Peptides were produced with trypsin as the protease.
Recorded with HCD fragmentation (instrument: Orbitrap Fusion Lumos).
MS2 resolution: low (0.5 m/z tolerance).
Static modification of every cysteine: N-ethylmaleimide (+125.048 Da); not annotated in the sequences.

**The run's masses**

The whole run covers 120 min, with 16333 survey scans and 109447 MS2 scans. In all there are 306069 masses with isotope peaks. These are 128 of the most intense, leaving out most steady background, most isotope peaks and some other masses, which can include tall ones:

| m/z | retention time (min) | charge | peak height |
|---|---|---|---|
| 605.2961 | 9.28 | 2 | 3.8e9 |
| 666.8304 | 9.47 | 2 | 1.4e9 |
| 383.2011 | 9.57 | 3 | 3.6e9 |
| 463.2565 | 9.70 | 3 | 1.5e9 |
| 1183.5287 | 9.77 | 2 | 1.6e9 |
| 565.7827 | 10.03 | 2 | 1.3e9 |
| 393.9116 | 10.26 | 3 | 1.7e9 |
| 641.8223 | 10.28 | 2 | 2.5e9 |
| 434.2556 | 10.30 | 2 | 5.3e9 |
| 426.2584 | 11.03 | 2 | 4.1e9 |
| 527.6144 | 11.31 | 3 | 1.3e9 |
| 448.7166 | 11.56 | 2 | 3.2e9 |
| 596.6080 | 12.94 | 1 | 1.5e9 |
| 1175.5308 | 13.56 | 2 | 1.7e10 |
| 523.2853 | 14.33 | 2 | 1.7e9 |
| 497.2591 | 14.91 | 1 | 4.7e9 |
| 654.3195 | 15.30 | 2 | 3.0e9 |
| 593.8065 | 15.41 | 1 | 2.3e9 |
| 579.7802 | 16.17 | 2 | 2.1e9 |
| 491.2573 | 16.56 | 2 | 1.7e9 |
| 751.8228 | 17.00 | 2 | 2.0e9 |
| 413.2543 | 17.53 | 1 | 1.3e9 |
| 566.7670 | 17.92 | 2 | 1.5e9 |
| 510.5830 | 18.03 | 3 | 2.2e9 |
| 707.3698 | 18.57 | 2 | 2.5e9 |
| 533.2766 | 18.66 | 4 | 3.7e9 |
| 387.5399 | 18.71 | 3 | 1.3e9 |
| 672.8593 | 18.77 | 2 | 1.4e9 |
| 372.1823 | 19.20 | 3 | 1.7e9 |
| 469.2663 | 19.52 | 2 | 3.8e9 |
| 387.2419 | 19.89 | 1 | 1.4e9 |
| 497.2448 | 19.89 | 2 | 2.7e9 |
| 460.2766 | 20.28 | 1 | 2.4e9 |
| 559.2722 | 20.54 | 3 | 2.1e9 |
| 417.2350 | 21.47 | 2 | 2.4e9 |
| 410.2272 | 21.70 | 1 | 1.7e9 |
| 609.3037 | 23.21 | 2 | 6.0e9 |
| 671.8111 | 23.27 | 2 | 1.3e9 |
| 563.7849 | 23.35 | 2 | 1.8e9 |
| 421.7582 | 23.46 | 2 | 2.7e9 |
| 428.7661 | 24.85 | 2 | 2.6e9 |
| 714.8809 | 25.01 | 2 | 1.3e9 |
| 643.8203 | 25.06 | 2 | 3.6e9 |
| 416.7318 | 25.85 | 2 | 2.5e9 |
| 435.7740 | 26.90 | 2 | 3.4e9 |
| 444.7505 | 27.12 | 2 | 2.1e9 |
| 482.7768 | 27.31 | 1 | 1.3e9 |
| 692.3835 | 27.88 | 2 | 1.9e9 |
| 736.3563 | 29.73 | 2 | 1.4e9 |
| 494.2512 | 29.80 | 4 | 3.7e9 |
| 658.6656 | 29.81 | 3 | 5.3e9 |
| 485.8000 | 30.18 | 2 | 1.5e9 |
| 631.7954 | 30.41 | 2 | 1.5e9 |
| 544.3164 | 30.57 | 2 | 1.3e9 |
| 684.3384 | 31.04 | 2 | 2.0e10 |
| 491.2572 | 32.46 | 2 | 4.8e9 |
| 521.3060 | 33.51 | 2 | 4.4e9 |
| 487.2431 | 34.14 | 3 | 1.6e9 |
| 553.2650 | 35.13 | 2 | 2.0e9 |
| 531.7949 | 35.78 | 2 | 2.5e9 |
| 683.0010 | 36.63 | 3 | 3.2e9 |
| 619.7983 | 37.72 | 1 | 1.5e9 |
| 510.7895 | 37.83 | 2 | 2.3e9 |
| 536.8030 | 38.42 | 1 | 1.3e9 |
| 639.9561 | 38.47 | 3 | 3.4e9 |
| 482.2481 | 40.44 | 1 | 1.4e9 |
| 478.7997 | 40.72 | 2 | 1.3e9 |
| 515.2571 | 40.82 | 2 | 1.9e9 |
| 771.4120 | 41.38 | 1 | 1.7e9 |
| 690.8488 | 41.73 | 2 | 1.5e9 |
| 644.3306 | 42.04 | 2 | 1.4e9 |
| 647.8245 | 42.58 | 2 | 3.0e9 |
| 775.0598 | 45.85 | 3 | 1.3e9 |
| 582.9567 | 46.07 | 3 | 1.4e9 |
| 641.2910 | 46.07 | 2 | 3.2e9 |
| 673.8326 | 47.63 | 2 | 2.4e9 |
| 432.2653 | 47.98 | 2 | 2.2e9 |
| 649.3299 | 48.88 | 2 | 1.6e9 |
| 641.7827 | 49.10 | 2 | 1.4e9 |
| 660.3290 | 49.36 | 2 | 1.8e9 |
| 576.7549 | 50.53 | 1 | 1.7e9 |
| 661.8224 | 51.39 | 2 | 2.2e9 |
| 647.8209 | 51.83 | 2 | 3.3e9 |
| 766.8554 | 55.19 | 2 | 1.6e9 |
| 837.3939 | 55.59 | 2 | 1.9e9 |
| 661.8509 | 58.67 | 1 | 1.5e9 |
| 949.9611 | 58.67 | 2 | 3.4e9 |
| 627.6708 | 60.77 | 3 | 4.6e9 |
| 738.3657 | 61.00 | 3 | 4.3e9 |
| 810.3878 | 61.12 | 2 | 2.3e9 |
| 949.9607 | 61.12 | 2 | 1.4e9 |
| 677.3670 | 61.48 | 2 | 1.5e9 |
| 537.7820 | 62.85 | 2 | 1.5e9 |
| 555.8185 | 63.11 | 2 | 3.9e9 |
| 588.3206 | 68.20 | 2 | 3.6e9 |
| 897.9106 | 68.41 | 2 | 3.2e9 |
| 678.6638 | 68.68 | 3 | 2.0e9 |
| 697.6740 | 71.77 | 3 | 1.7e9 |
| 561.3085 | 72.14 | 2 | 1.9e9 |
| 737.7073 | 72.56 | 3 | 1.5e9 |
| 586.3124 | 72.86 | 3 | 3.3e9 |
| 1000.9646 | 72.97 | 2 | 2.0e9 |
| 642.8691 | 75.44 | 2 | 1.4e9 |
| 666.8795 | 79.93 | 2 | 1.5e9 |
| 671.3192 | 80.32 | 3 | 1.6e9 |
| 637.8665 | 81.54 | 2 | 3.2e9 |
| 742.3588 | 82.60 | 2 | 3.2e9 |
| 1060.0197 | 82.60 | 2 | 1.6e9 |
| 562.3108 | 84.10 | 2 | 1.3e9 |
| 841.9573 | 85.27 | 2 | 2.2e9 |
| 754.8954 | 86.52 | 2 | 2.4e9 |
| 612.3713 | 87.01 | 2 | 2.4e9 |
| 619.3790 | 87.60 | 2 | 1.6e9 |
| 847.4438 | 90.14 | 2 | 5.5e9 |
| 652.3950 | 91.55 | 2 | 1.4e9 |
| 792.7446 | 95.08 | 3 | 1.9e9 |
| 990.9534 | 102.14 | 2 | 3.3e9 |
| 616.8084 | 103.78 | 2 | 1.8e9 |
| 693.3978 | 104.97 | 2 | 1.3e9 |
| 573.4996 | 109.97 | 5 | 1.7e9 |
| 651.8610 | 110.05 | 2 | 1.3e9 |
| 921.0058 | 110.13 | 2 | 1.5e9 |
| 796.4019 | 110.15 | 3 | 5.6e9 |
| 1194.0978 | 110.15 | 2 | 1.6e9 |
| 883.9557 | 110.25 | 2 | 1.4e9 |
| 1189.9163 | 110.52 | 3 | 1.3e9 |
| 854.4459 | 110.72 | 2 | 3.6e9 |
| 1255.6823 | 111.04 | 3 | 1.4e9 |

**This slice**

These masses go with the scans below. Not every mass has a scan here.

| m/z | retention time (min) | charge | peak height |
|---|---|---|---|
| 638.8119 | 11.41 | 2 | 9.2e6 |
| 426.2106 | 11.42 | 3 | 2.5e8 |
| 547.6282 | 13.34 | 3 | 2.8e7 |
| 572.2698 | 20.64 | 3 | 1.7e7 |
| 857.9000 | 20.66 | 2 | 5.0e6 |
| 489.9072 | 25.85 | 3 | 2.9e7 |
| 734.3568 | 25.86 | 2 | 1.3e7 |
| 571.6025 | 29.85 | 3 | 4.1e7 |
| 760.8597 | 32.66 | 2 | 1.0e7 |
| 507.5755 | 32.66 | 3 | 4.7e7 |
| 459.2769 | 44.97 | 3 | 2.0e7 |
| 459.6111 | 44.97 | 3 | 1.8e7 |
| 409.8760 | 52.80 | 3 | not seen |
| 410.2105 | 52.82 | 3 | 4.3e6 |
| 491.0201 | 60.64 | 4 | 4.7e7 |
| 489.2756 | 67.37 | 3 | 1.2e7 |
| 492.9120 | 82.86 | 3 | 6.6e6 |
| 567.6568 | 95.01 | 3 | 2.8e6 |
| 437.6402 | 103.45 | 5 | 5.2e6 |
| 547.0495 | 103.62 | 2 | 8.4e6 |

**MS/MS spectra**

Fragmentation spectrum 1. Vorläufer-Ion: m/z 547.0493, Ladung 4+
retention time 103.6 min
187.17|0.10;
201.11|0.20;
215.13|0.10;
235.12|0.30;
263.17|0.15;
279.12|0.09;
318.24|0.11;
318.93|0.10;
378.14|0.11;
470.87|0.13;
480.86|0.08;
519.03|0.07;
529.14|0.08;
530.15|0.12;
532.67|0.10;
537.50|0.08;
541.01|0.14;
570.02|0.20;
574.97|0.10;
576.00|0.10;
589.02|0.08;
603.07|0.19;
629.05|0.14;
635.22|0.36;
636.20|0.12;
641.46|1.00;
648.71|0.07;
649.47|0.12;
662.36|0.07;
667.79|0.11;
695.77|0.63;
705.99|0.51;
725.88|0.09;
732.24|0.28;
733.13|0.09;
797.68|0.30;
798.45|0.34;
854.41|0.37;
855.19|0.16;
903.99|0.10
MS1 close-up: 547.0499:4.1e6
Best match: VYDVLMEAIHQHLPLLHR selected as M+1 (confidence 99%)
Fragment matches:
| m/z | ion |
|---|---|
| 235.12 | a2 |
| 263.17 | b2 |
| 318.24 | y5++ |
| 378.14 | b3 |
| 570.02 | y14+++ |
| 576.00 | y9++ |
| 603.07 | y15+++ |
| 635.22 | y5 |
| 636.20 | y5 isotope |
| 641.46 | y16+++ or b11-H2O++ |
| 667.79 | y11++ |
| 695.77 | y17+++ |
| 732.24 | y12++ |
| 797.68 | y13++ |
| 854.41 | y14++ |
| 903.99 | y15++ |

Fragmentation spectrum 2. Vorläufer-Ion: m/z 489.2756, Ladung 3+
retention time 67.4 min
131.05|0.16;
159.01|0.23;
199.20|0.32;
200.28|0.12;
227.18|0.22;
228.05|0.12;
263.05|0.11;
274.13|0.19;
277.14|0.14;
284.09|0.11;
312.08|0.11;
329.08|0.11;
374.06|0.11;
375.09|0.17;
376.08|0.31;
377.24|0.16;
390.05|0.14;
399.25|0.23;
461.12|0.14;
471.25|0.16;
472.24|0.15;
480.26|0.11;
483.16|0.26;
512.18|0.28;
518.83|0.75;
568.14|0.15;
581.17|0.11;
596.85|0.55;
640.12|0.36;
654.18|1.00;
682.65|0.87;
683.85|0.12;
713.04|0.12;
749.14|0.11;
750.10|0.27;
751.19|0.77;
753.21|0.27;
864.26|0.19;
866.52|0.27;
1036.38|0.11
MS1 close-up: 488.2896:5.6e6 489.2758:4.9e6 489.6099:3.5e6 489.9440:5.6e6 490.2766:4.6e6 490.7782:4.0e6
Best match: TGDGVGILLQISHR (confidence 99%)
Fragment matches:
| m/z | ion |
|---|---|
| 131.05 | a2 |
| 159.01 | b2 |
| 274.13 | b3 |
| 312.08 | y2 |
| 399.25 | y3 |
| 512.18 | y4 |
| 518.83 | y9++ |
| 596.85 | y11++ |
| 640.12 | y5 |
| 654.18 | y12++ |
| 682.65 | y13++ |
| 753.21 | y6 |
| 866.52 | y7 |
| 1036.38 | y9 |

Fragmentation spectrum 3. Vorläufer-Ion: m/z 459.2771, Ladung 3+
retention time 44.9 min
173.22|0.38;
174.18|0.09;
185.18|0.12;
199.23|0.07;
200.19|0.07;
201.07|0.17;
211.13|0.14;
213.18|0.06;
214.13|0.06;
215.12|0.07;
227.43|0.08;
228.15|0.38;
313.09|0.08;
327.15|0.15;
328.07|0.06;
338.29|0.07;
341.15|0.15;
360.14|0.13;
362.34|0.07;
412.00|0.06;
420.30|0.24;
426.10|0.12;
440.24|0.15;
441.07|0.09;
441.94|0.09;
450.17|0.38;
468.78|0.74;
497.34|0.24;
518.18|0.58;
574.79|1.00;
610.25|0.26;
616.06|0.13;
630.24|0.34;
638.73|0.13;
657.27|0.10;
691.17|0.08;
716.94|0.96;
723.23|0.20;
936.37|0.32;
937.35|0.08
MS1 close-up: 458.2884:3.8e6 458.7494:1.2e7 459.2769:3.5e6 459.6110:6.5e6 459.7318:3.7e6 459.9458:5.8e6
Best match: VQLVGGVILHQGR (confidence 99%)
Fragment matches:
| m/z | ion |
|---|---|
| 200.19 | a2 |
| 211.13 | b2-NH3 |
| 214.13 | y2-H2O |
| 215.12 | y2-NH3 |
| 228.15 | b2 |
| 327.15 | b7++ |
| 341.15 | b3 |
| 360.14 | y3 |
| 362.34 | y6++ |
| 412.00 | y7++ |
| 468.78 | y9++ |
| 497.34 | b5 or y4 |
| 518.18 | y10++ |
| 574.79 | y11++ |
| 610.25 | y5 |
| 638.73 | y12++ |
| 723.23 | y6 |
| 936.37 | y9 |
| 937.35 | y9 isotope |

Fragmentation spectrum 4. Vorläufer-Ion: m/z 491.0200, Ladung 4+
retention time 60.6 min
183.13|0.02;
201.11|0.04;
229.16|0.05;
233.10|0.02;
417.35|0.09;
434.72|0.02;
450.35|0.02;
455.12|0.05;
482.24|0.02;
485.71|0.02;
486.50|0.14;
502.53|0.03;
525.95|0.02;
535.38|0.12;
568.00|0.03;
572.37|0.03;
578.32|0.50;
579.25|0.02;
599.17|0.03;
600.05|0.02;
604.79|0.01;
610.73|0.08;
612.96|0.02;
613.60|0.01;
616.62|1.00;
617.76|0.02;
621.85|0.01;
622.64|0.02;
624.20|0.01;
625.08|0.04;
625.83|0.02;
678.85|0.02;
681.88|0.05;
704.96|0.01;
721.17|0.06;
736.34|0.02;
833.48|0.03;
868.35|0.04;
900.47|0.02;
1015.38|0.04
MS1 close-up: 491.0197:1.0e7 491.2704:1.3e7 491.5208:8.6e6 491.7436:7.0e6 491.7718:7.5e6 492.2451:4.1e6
Best match: LDEVRPTVAFPHLPGNAK (confidence 99%)
Fragment matches:
| m/z | ion |
|---|---|
| 229.16 | b2 |
| 417.35 | y8++ |
| 502.53 | y14+++ |
| 535.38 | y15+++ |
| 578.32 | y16+++ |
| 599.17 | y6 |
| 610.73 | y17-H2O+++ |
| 616.62 | y17+++ |
| 681.88 | b12++ |
| 736.34 | y7 |
| 833.48 | y8 |

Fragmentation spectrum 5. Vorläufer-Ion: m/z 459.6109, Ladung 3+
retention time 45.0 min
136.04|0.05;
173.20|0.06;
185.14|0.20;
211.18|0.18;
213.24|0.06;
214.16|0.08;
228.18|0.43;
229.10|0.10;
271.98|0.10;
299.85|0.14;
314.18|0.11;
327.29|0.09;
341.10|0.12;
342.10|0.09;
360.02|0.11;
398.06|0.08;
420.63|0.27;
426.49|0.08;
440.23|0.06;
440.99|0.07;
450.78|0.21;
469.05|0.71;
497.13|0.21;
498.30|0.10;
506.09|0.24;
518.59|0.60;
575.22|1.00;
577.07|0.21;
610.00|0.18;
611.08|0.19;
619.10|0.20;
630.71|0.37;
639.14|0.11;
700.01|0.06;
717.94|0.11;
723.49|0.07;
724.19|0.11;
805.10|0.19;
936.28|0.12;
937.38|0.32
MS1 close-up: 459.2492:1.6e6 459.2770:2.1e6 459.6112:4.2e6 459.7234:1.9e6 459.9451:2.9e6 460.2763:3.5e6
Best match: VQLVGGVILHQGR selected as M+1 (confidence 99%)
Fragment matches:
| m/z | ion |
|---|---|
| 327.29 | b7++ |
| 341.10 | b3 |
| 360.02 | y3 |
| 426.49 | y12+++ |
| 469.05 | y9++ |
| 497.13 | y4 or b5 |
| 518.59 | y10++ |
| 575.22 | y11++ |
| 639.14 | y12++ |
| 936.28 | y9 |

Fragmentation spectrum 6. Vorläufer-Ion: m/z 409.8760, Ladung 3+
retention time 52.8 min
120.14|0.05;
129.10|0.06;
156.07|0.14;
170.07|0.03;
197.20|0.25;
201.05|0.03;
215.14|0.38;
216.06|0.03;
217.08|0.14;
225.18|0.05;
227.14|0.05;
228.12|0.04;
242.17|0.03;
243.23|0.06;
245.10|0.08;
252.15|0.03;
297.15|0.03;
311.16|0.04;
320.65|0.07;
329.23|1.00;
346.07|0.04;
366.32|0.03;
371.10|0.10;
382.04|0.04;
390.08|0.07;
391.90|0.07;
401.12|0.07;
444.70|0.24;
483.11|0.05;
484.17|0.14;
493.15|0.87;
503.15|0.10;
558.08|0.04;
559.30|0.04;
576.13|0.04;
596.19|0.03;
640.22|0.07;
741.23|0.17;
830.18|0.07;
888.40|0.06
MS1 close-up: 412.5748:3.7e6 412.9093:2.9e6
Best match: EIPFTHLYAH (confidence 99%)
Fragment matches:
| m/z | ion |
|---|---|
| 120.14 | F immonium |
| 156.07 | y1 |
| 215.14 | a2 |
| 227.14 | y2 |
| 252.15 | y4++ |
| 320.65 | y5++ |
| 329.23 | y8+++ |
| 371.10 | y6++ |
| 390.08 | y3 |
| 444.70 | y7++ |
| 484.17 | y8-H2O++ |
| 493.15 | y8++ |
| 503.15 | y4 |
| 640.22 | y5 |
| 741.23 | y6 |
| 888.40 | y7 |

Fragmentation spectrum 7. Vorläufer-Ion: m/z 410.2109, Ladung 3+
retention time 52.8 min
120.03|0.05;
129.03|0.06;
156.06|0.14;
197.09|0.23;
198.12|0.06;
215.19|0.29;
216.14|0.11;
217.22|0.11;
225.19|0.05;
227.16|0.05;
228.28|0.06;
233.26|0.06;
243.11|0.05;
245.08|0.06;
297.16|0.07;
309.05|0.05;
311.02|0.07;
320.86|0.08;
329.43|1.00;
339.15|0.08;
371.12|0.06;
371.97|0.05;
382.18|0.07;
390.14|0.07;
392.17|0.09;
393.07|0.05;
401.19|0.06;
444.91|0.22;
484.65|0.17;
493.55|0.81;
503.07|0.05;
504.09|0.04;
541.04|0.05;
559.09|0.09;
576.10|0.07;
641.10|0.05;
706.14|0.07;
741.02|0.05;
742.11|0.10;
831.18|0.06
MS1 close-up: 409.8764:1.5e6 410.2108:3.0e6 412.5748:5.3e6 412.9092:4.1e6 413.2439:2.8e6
Best match: EIPFTHLYAH selected as M+1 (confidence 99%)
Fragment matches:
| m/z | ion |
|---|---|
| 120.03 | F immonium |
| 156.06 | y1 |
| 215.19 | a2 |
| 225.19 | b2-H2O |
| 227.16 | y2 |
| 243.11 | b2 |
| 320.86 | y5++ |
| 329.43 | y8+++ |
| 371.12 | y6++ |
| 390.14 | y3 |
| 444.91 | y7++ |
| 493.55 | y8++ |

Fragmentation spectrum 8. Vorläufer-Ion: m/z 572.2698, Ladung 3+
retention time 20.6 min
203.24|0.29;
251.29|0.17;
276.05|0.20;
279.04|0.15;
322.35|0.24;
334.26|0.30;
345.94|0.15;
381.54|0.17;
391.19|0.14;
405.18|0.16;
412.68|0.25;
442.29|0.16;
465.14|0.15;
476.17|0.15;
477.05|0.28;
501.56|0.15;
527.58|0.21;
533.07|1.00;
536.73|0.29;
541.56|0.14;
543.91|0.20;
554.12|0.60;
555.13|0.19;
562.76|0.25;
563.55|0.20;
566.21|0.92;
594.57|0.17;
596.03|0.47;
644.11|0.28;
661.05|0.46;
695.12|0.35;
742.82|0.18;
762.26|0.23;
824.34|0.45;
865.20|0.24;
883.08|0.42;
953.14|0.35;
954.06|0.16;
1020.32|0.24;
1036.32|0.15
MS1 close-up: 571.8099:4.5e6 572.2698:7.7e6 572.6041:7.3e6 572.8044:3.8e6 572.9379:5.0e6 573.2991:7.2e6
Best match: MVDHIVEETQGAEEK (confidence 99%)
Fragment matches:
| m/z | ion |
|---|---|
| 203.24 | y3++ |
| 276.05 | y2 |
| 345.94 | b3 |
| 381.54 | y7++ |
| 405.18 | y3 |
| 412.68 | b7++ |
| 465.14 | b4-H2O |
| 476.17 | y4 |
| 477.05 | b8++ |
| 527.58 | b9++ |
| 533.07 | y5 |
| 566.21 | precursor-H2O+++ |
| 596.03 | b5 |
| 644.11 | y6-NH3 |
| 661.05 | y6 |
| 695.12 | b6 |
| 742.82 | y13++ |
| 762.26 | y7 |
| 824.34 | b7 |
| 953.14 | b8 |
| 954.06 | b8 isotope |
| 1020.32 | y9 |
| 1036.32 | b9-H2O |

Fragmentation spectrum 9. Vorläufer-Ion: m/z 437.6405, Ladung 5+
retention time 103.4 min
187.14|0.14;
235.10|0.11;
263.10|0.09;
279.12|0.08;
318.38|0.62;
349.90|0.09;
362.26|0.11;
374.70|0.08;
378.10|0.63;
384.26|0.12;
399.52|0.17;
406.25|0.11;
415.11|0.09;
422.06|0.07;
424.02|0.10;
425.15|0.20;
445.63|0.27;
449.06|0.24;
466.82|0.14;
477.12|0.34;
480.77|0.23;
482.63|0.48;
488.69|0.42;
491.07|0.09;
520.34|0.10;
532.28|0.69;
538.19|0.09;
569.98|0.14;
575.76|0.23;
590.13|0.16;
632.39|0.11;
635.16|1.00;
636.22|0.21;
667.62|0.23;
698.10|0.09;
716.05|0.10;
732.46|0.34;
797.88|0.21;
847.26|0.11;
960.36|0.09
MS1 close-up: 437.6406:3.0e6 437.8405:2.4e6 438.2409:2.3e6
Best match: VYDVLMEAIHQHLPLLHR (confidence 99%)
Fragment matches:
| m/z | ion |
|---|---|
| 235.10 | a2 |
| 263.10 | b2 |
| 318.38 | y5++ |
| 374.70 | y6++ |
| 378.10 | b3 |
| 384.26 | y9+++ |
| 422.06 | y10+++ |
| 425.15 | y3 |
| 445.63 | y11+++ |
| 477.12 | b4 |
| 488.69 | y12+++ |
| 520.34 | y4-H2O |
| 532.28 | y13+++ |
| 538.19 | y4 |
| 569.98 | y14+++ |
| 575.76 | y9++ |
| 590.13 | b5 |
| 632.39 | y10++ |
| 635.16 | y5 |
| 636.22 | y5 isotope |
| 732.46 | y12++ |
| 797.88 | y13++ |

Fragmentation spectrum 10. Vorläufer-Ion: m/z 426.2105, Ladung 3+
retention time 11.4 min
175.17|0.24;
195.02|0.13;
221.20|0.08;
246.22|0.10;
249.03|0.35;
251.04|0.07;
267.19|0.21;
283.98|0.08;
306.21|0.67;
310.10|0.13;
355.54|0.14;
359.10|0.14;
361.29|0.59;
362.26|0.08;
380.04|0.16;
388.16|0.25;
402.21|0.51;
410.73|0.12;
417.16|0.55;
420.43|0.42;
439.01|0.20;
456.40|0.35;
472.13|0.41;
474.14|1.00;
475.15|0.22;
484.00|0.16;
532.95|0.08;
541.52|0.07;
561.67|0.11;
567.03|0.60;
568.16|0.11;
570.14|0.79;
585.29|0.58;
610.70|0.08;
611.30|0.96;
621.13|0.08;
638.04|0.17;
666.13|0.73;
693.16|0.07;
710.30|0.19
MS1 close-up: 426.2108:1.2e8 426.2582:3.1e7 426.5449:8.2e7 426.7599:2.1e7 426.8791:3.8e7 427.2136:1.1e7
Best match: HGDEQVHIWR (confidence 99%)
Fragment matches:
| m/z | ion |
|---|---|
| 175.17 | y1 |
| 195.02 | b2 |
| 283.98 | b5++ |
| 306.21 | b8+++ or y4++ |
| 310.10 | b3 |
| 355.54 | y5++ or y8-H2O+++ |
| 361.29 | y2 |
| 362.26 | y2 isotope |
| 402.21 | b7++ |
| 420.43 | precursor-H2O+++ |
| 439.01 | b4 |
| 474.14 | y3 |
| 475.15 | y3 isotope |
| 484.00 | y7++ |
| 541.52 | y8++ |
| 567.03 | b5 |
| 568.16 | b5 isotope |
| 570.14 | y9++ |
| 611.30 | y4 |
| 666.13 | b6 |
| 693.16 | y5-NH3 |
| 710.30 | y5 |

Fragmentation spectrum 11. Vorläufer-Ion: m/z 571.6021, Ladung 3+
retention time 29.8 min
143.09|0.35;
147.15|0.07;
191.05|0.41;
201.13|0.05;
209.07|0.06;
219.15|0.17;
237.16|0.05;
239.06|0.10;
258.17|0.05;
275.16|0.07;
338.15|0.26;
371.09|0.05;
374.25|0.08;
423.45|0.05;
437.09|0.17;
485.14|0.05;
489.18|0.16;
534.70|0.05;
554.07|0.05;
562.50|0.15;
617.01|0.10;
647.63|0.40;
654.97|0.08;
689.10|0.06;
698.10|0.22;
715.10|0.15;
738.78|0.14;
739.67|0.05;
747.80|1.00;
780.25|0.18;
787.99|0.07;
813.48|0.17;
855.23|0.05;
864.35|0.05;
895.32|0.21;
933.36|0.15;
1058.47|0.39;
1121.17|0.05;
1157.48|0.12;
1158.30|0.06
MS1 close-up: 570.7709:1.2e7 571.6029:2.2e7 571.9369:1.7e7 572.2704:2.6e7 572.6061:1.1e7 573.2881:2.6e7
Best match: SMVTHVYDYQDVQK (confidence 99%)
Fragment matches:
| m/z | ion |
|---|---|
| 147.15 | y1 |
| 191.05 | a2 |
| 201.13 | b2-H2O |
| 219.15 | b2 |
| 258.17 | y2-NH3 |
| 275.16 | y2 |
| 374.25 | y3 |
| 489.18 | y4 |
| 617.01 | y5 |
| 647.63 | y10++ |
| 698.10 | y11++ |
| 738.78 | y12-H2O++ |
| 747.80 | y12++ |
| 780.25 | y6 |
| 813.48 | y13++ |
| 895.32 | y7 |
| 933.36 | b8 |
| 1058.47 | y8 |
| 1157.48 | y9 |
| 1158.30 | y9 isotope |

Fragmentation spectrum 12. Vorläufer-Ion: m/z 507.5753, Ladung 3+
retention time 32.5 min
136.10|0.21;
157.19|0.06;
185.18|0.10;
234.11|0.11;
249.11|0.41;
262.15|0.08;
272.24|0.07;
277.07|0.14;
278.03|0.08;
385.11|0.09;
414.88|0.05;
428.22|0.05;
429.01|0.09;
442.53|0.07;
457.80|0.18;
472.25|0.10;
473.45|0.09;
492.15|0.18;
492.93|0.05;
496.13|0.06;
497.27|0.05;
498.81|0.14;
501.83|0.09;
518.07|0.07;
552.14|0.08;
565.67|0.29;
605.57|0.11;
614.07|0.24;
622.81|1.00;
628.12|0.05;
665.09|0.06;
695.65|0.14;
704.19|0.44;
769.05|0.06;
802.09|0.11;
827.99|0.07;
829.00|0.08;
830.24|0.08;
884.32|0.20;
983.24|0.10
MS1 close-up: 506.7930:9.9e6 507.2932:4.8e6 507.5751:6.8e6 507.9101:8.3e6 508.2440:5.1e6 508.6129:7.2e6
Best match: LYNFVDNHDVER (confidence 99%)
Fragment matches:
| m/z | ion |
|---|---|
| 136.10 | Y immonium |
| 157.19 | y1-H2O |
| 249.11 | a2 |
| 277.07 | b2 |
| 385.11 | y6++ or y3-H2O |
| 442.53 | y7++ |
| 492.15 | y8++ |
| 501.83 | precursor-H2O+++ |
| 518.07 | y4 |
| 565.67 | y9++ |
| 614.07 | y10-H2O++ or y10-NH3++ |
| 622.81 | y10++ |
| 704.19 | y11++ |
| 884.32 | y7 |
| 983.24 | y8 |

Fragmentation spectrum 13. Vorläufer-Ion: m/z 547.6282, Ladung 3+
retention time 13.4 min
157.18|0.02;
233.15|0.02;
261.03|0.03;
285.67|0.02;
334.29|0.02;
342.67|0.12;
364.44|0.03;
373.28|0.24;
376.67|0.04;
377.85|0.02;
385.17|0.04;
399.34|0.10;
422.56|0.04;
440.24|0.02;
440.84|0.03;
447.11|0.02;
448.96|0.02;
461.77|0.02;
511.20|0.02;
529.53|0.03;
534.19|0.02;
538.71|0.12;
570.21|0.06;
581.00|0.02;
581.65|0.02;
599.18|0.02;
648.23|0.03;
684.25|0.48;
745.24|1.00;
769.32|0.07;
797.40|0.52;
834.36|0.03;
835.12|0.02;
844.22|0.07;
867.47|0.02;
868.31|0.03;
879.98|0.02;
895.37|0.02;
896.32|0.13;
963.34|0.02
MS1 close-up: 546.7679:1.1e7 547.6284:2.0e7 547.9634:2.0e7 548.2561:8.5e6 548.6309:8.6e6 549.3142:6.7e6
Best match: ARAAAENIVPNSTGAAK (confidence 99%)
Fragment matches:
| m/z | ion |
|---|---|
| 285.67 | b6++ |
| 342.67 | b7++ |
| 373.28 | y8++ |
| 399.34 | b8++ |
| 422.56 | y9++ |
| 447.11 | y5 |
| 534.19 | y6 |
| 570.21 | b6 |
| 684.25 | b7 |
| 745.24 | y8 |
| 797.40 | b8 |
| 844.22 | y9 |
| 896.32 | b9 |

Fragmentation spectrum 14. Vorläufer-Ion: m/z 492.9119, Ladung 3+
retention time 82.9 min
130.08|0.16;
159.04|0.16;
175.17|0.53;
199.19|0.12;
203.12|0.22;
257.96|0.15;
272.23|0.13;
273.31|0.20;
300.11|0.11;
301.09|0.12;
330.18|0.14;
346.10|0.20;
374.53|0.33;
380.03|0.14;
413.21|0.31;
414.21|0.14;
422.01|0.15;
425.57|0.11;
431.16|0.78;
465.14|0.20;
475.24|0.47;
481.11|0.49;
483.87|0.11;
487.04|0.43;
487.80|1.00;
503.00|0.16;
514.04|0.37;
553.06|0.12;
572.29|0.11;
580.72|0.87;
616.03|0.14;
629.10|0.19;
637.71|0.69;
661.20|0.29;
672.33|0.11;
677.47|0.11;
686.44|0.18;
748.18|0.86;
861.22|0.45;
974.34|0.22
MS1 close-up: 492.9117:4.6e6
Best match: DSNWLLSFTTHR (confidence 99%)
Fragment matches:
| m/z | ion |
|---|---|
| 159.04 | W immonium |
| 175.17 | y1 |
| 203.12 | b2 |
| 374.53 | y6++ |
| 413.21 | y3 |
| 422.01 | y7-H2O++ |
| 425.57 | y10+++ |
| 431.16 | y7++ |
| 487.04 | precursor-H2O+++ |
| 487.80 | y8++ |
| 503.00 | b4 |
| 514.04 | y4 |
| 580.72 | y9++ |
| 616.03 | b5 |
| 637.71 | y10++ |
| 661.20 | y5 |
| 672.33 | y11-H2O++ |
| 748.18 | y6 |
| 861.22 | y7 |
| 974.34 | y8 |

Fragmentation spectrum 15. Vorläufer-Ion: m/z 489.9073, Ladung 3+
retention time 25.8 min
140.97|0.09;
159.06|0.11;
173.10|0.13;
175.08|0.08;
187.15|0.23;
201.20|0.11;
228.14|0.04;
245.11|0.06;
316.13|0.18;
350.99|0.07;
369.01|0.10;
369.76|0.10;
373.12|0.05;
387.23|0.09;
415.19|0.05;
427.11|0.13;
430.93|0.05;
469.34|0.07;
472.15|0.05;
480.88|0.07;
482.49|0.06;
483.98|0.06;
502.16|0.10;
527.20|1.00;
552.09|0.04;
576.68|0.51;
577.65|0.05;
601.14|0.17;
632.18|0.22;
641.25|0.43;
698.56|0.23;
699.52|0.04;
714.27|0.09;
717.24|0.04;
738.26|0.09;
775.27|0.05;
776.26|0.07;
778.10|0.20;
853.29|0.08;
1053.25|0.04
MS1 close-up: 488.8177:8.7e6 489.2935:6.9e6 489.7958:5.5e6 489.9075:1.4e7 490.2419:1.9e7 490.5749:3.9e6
Best match: ADEVAEDHVDIVR (confidence 99%)
Fragment matches:
| m/z | ion |
|---|---|
| 159.06 | a2 |
| 175.08 | y1 |
| 187.15 | b2 |
| 316.13 | b3 |
| 369.76 | y6++ |
| 387.23 | y3 |
| 415.19 | b4 |
| 427.11 | y7++ |
| 502.16 | y4 |
| 527.20 | y9++ |
| 576.68 | y10++ |
| 601.14 | y5 |
| 632.18 | y11-H2O++ |
| 641.25 | y11++ |
| 698.56 | y12++ |
| 738.26 | y6 |
| 853.29 | y7 |
| 1053.25 | y9 |

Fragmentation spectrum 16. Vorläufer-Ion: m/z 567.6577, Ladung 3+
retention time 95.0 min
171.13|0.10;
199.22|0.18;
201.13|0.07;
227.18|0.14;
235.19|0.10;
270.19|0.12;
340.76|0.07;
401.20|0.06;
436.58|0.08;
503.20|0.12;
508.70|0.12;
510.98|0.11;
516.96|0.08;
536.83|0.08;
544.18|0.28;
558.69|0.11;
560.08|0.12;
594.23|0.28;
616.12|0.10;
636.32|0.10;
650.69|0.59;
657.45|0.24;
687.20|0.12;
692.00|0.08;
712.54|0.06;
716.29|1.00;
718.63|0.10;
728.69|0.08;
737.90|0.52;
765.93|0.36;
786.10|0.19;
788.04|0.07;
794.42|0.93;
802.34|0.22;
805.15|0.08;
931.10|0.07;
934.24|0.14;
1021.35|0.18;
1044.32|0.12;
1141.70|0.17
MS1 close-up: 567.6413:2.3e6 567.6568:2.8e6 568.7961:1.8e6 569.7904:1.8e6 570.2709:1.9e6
Best match: ILPHVPEIDALINEK (confidence 99%)
Fragment matches:
| m/z | ion |
|---|---|
| 199.22 | a2 |
| 227.18 | b2 |
| 503.20 | y4 |
| 560.08 | b5 |
| 616.12 | y5 |
| 657.45 | b6 |
| 687.20 | y6 |
| 728.69 | y13-H2O++ |
| 737.90 | y13++ |
| 794.42 | y14++ |
| 802.34 | y7 |
| 1044.32 | y9 |
| 1141.70 | y10 |

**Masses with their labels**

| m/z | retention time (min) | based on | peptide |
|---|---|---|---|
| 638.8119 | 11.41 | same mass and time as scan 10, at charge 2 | HGDEQVHIWR |
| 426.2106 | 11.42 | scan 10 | HGDEQVHIWR |
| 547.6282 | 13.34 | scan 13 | ARAAAENIVPNSTGAAK |
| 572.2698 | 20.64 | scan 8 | MVDHIVEETQGAEEK |
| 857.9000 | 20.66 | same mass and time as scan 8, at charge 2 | MVDHIVEETQGAEEK |
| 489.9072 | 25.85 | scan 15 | ADEVAEDHVDIVR |
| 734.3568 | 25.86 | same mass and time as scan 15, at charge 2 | ADEVAEDHVDIVR |
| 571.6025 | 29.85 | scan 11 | SMVTHVYDYQDVQK |
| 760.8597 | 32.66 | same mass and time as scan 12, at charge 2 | LYNFVDNHDVER |
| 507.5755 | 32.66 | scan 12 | LYNFVDNHDVER |
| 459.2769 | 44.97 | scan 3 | VQLVGGVILHQGR |
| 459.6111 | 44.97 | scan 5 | VQLVGGVILHQGR selected as M+1 |
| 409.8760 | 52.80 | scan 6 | EIPFTHLYAH |
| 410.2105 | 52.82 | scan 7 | EIPFTHLYAH selected as M+1 |
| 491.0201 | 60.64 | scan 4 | LDEVRPTVAFPHLPGNAK |
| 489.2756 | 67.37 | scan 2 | TGDGVGILLQISHR |
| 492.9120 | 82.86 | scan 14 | DSNWLLSFTTHR |
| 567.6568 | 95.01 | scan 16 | ILPHVPEIDALINEK |
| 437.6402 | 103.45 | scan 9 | VYDVLMEAIHQHLPLLHR |
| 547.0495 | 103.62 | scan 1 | VYDVLMEAIHQHLPLLHR selected as M+1 |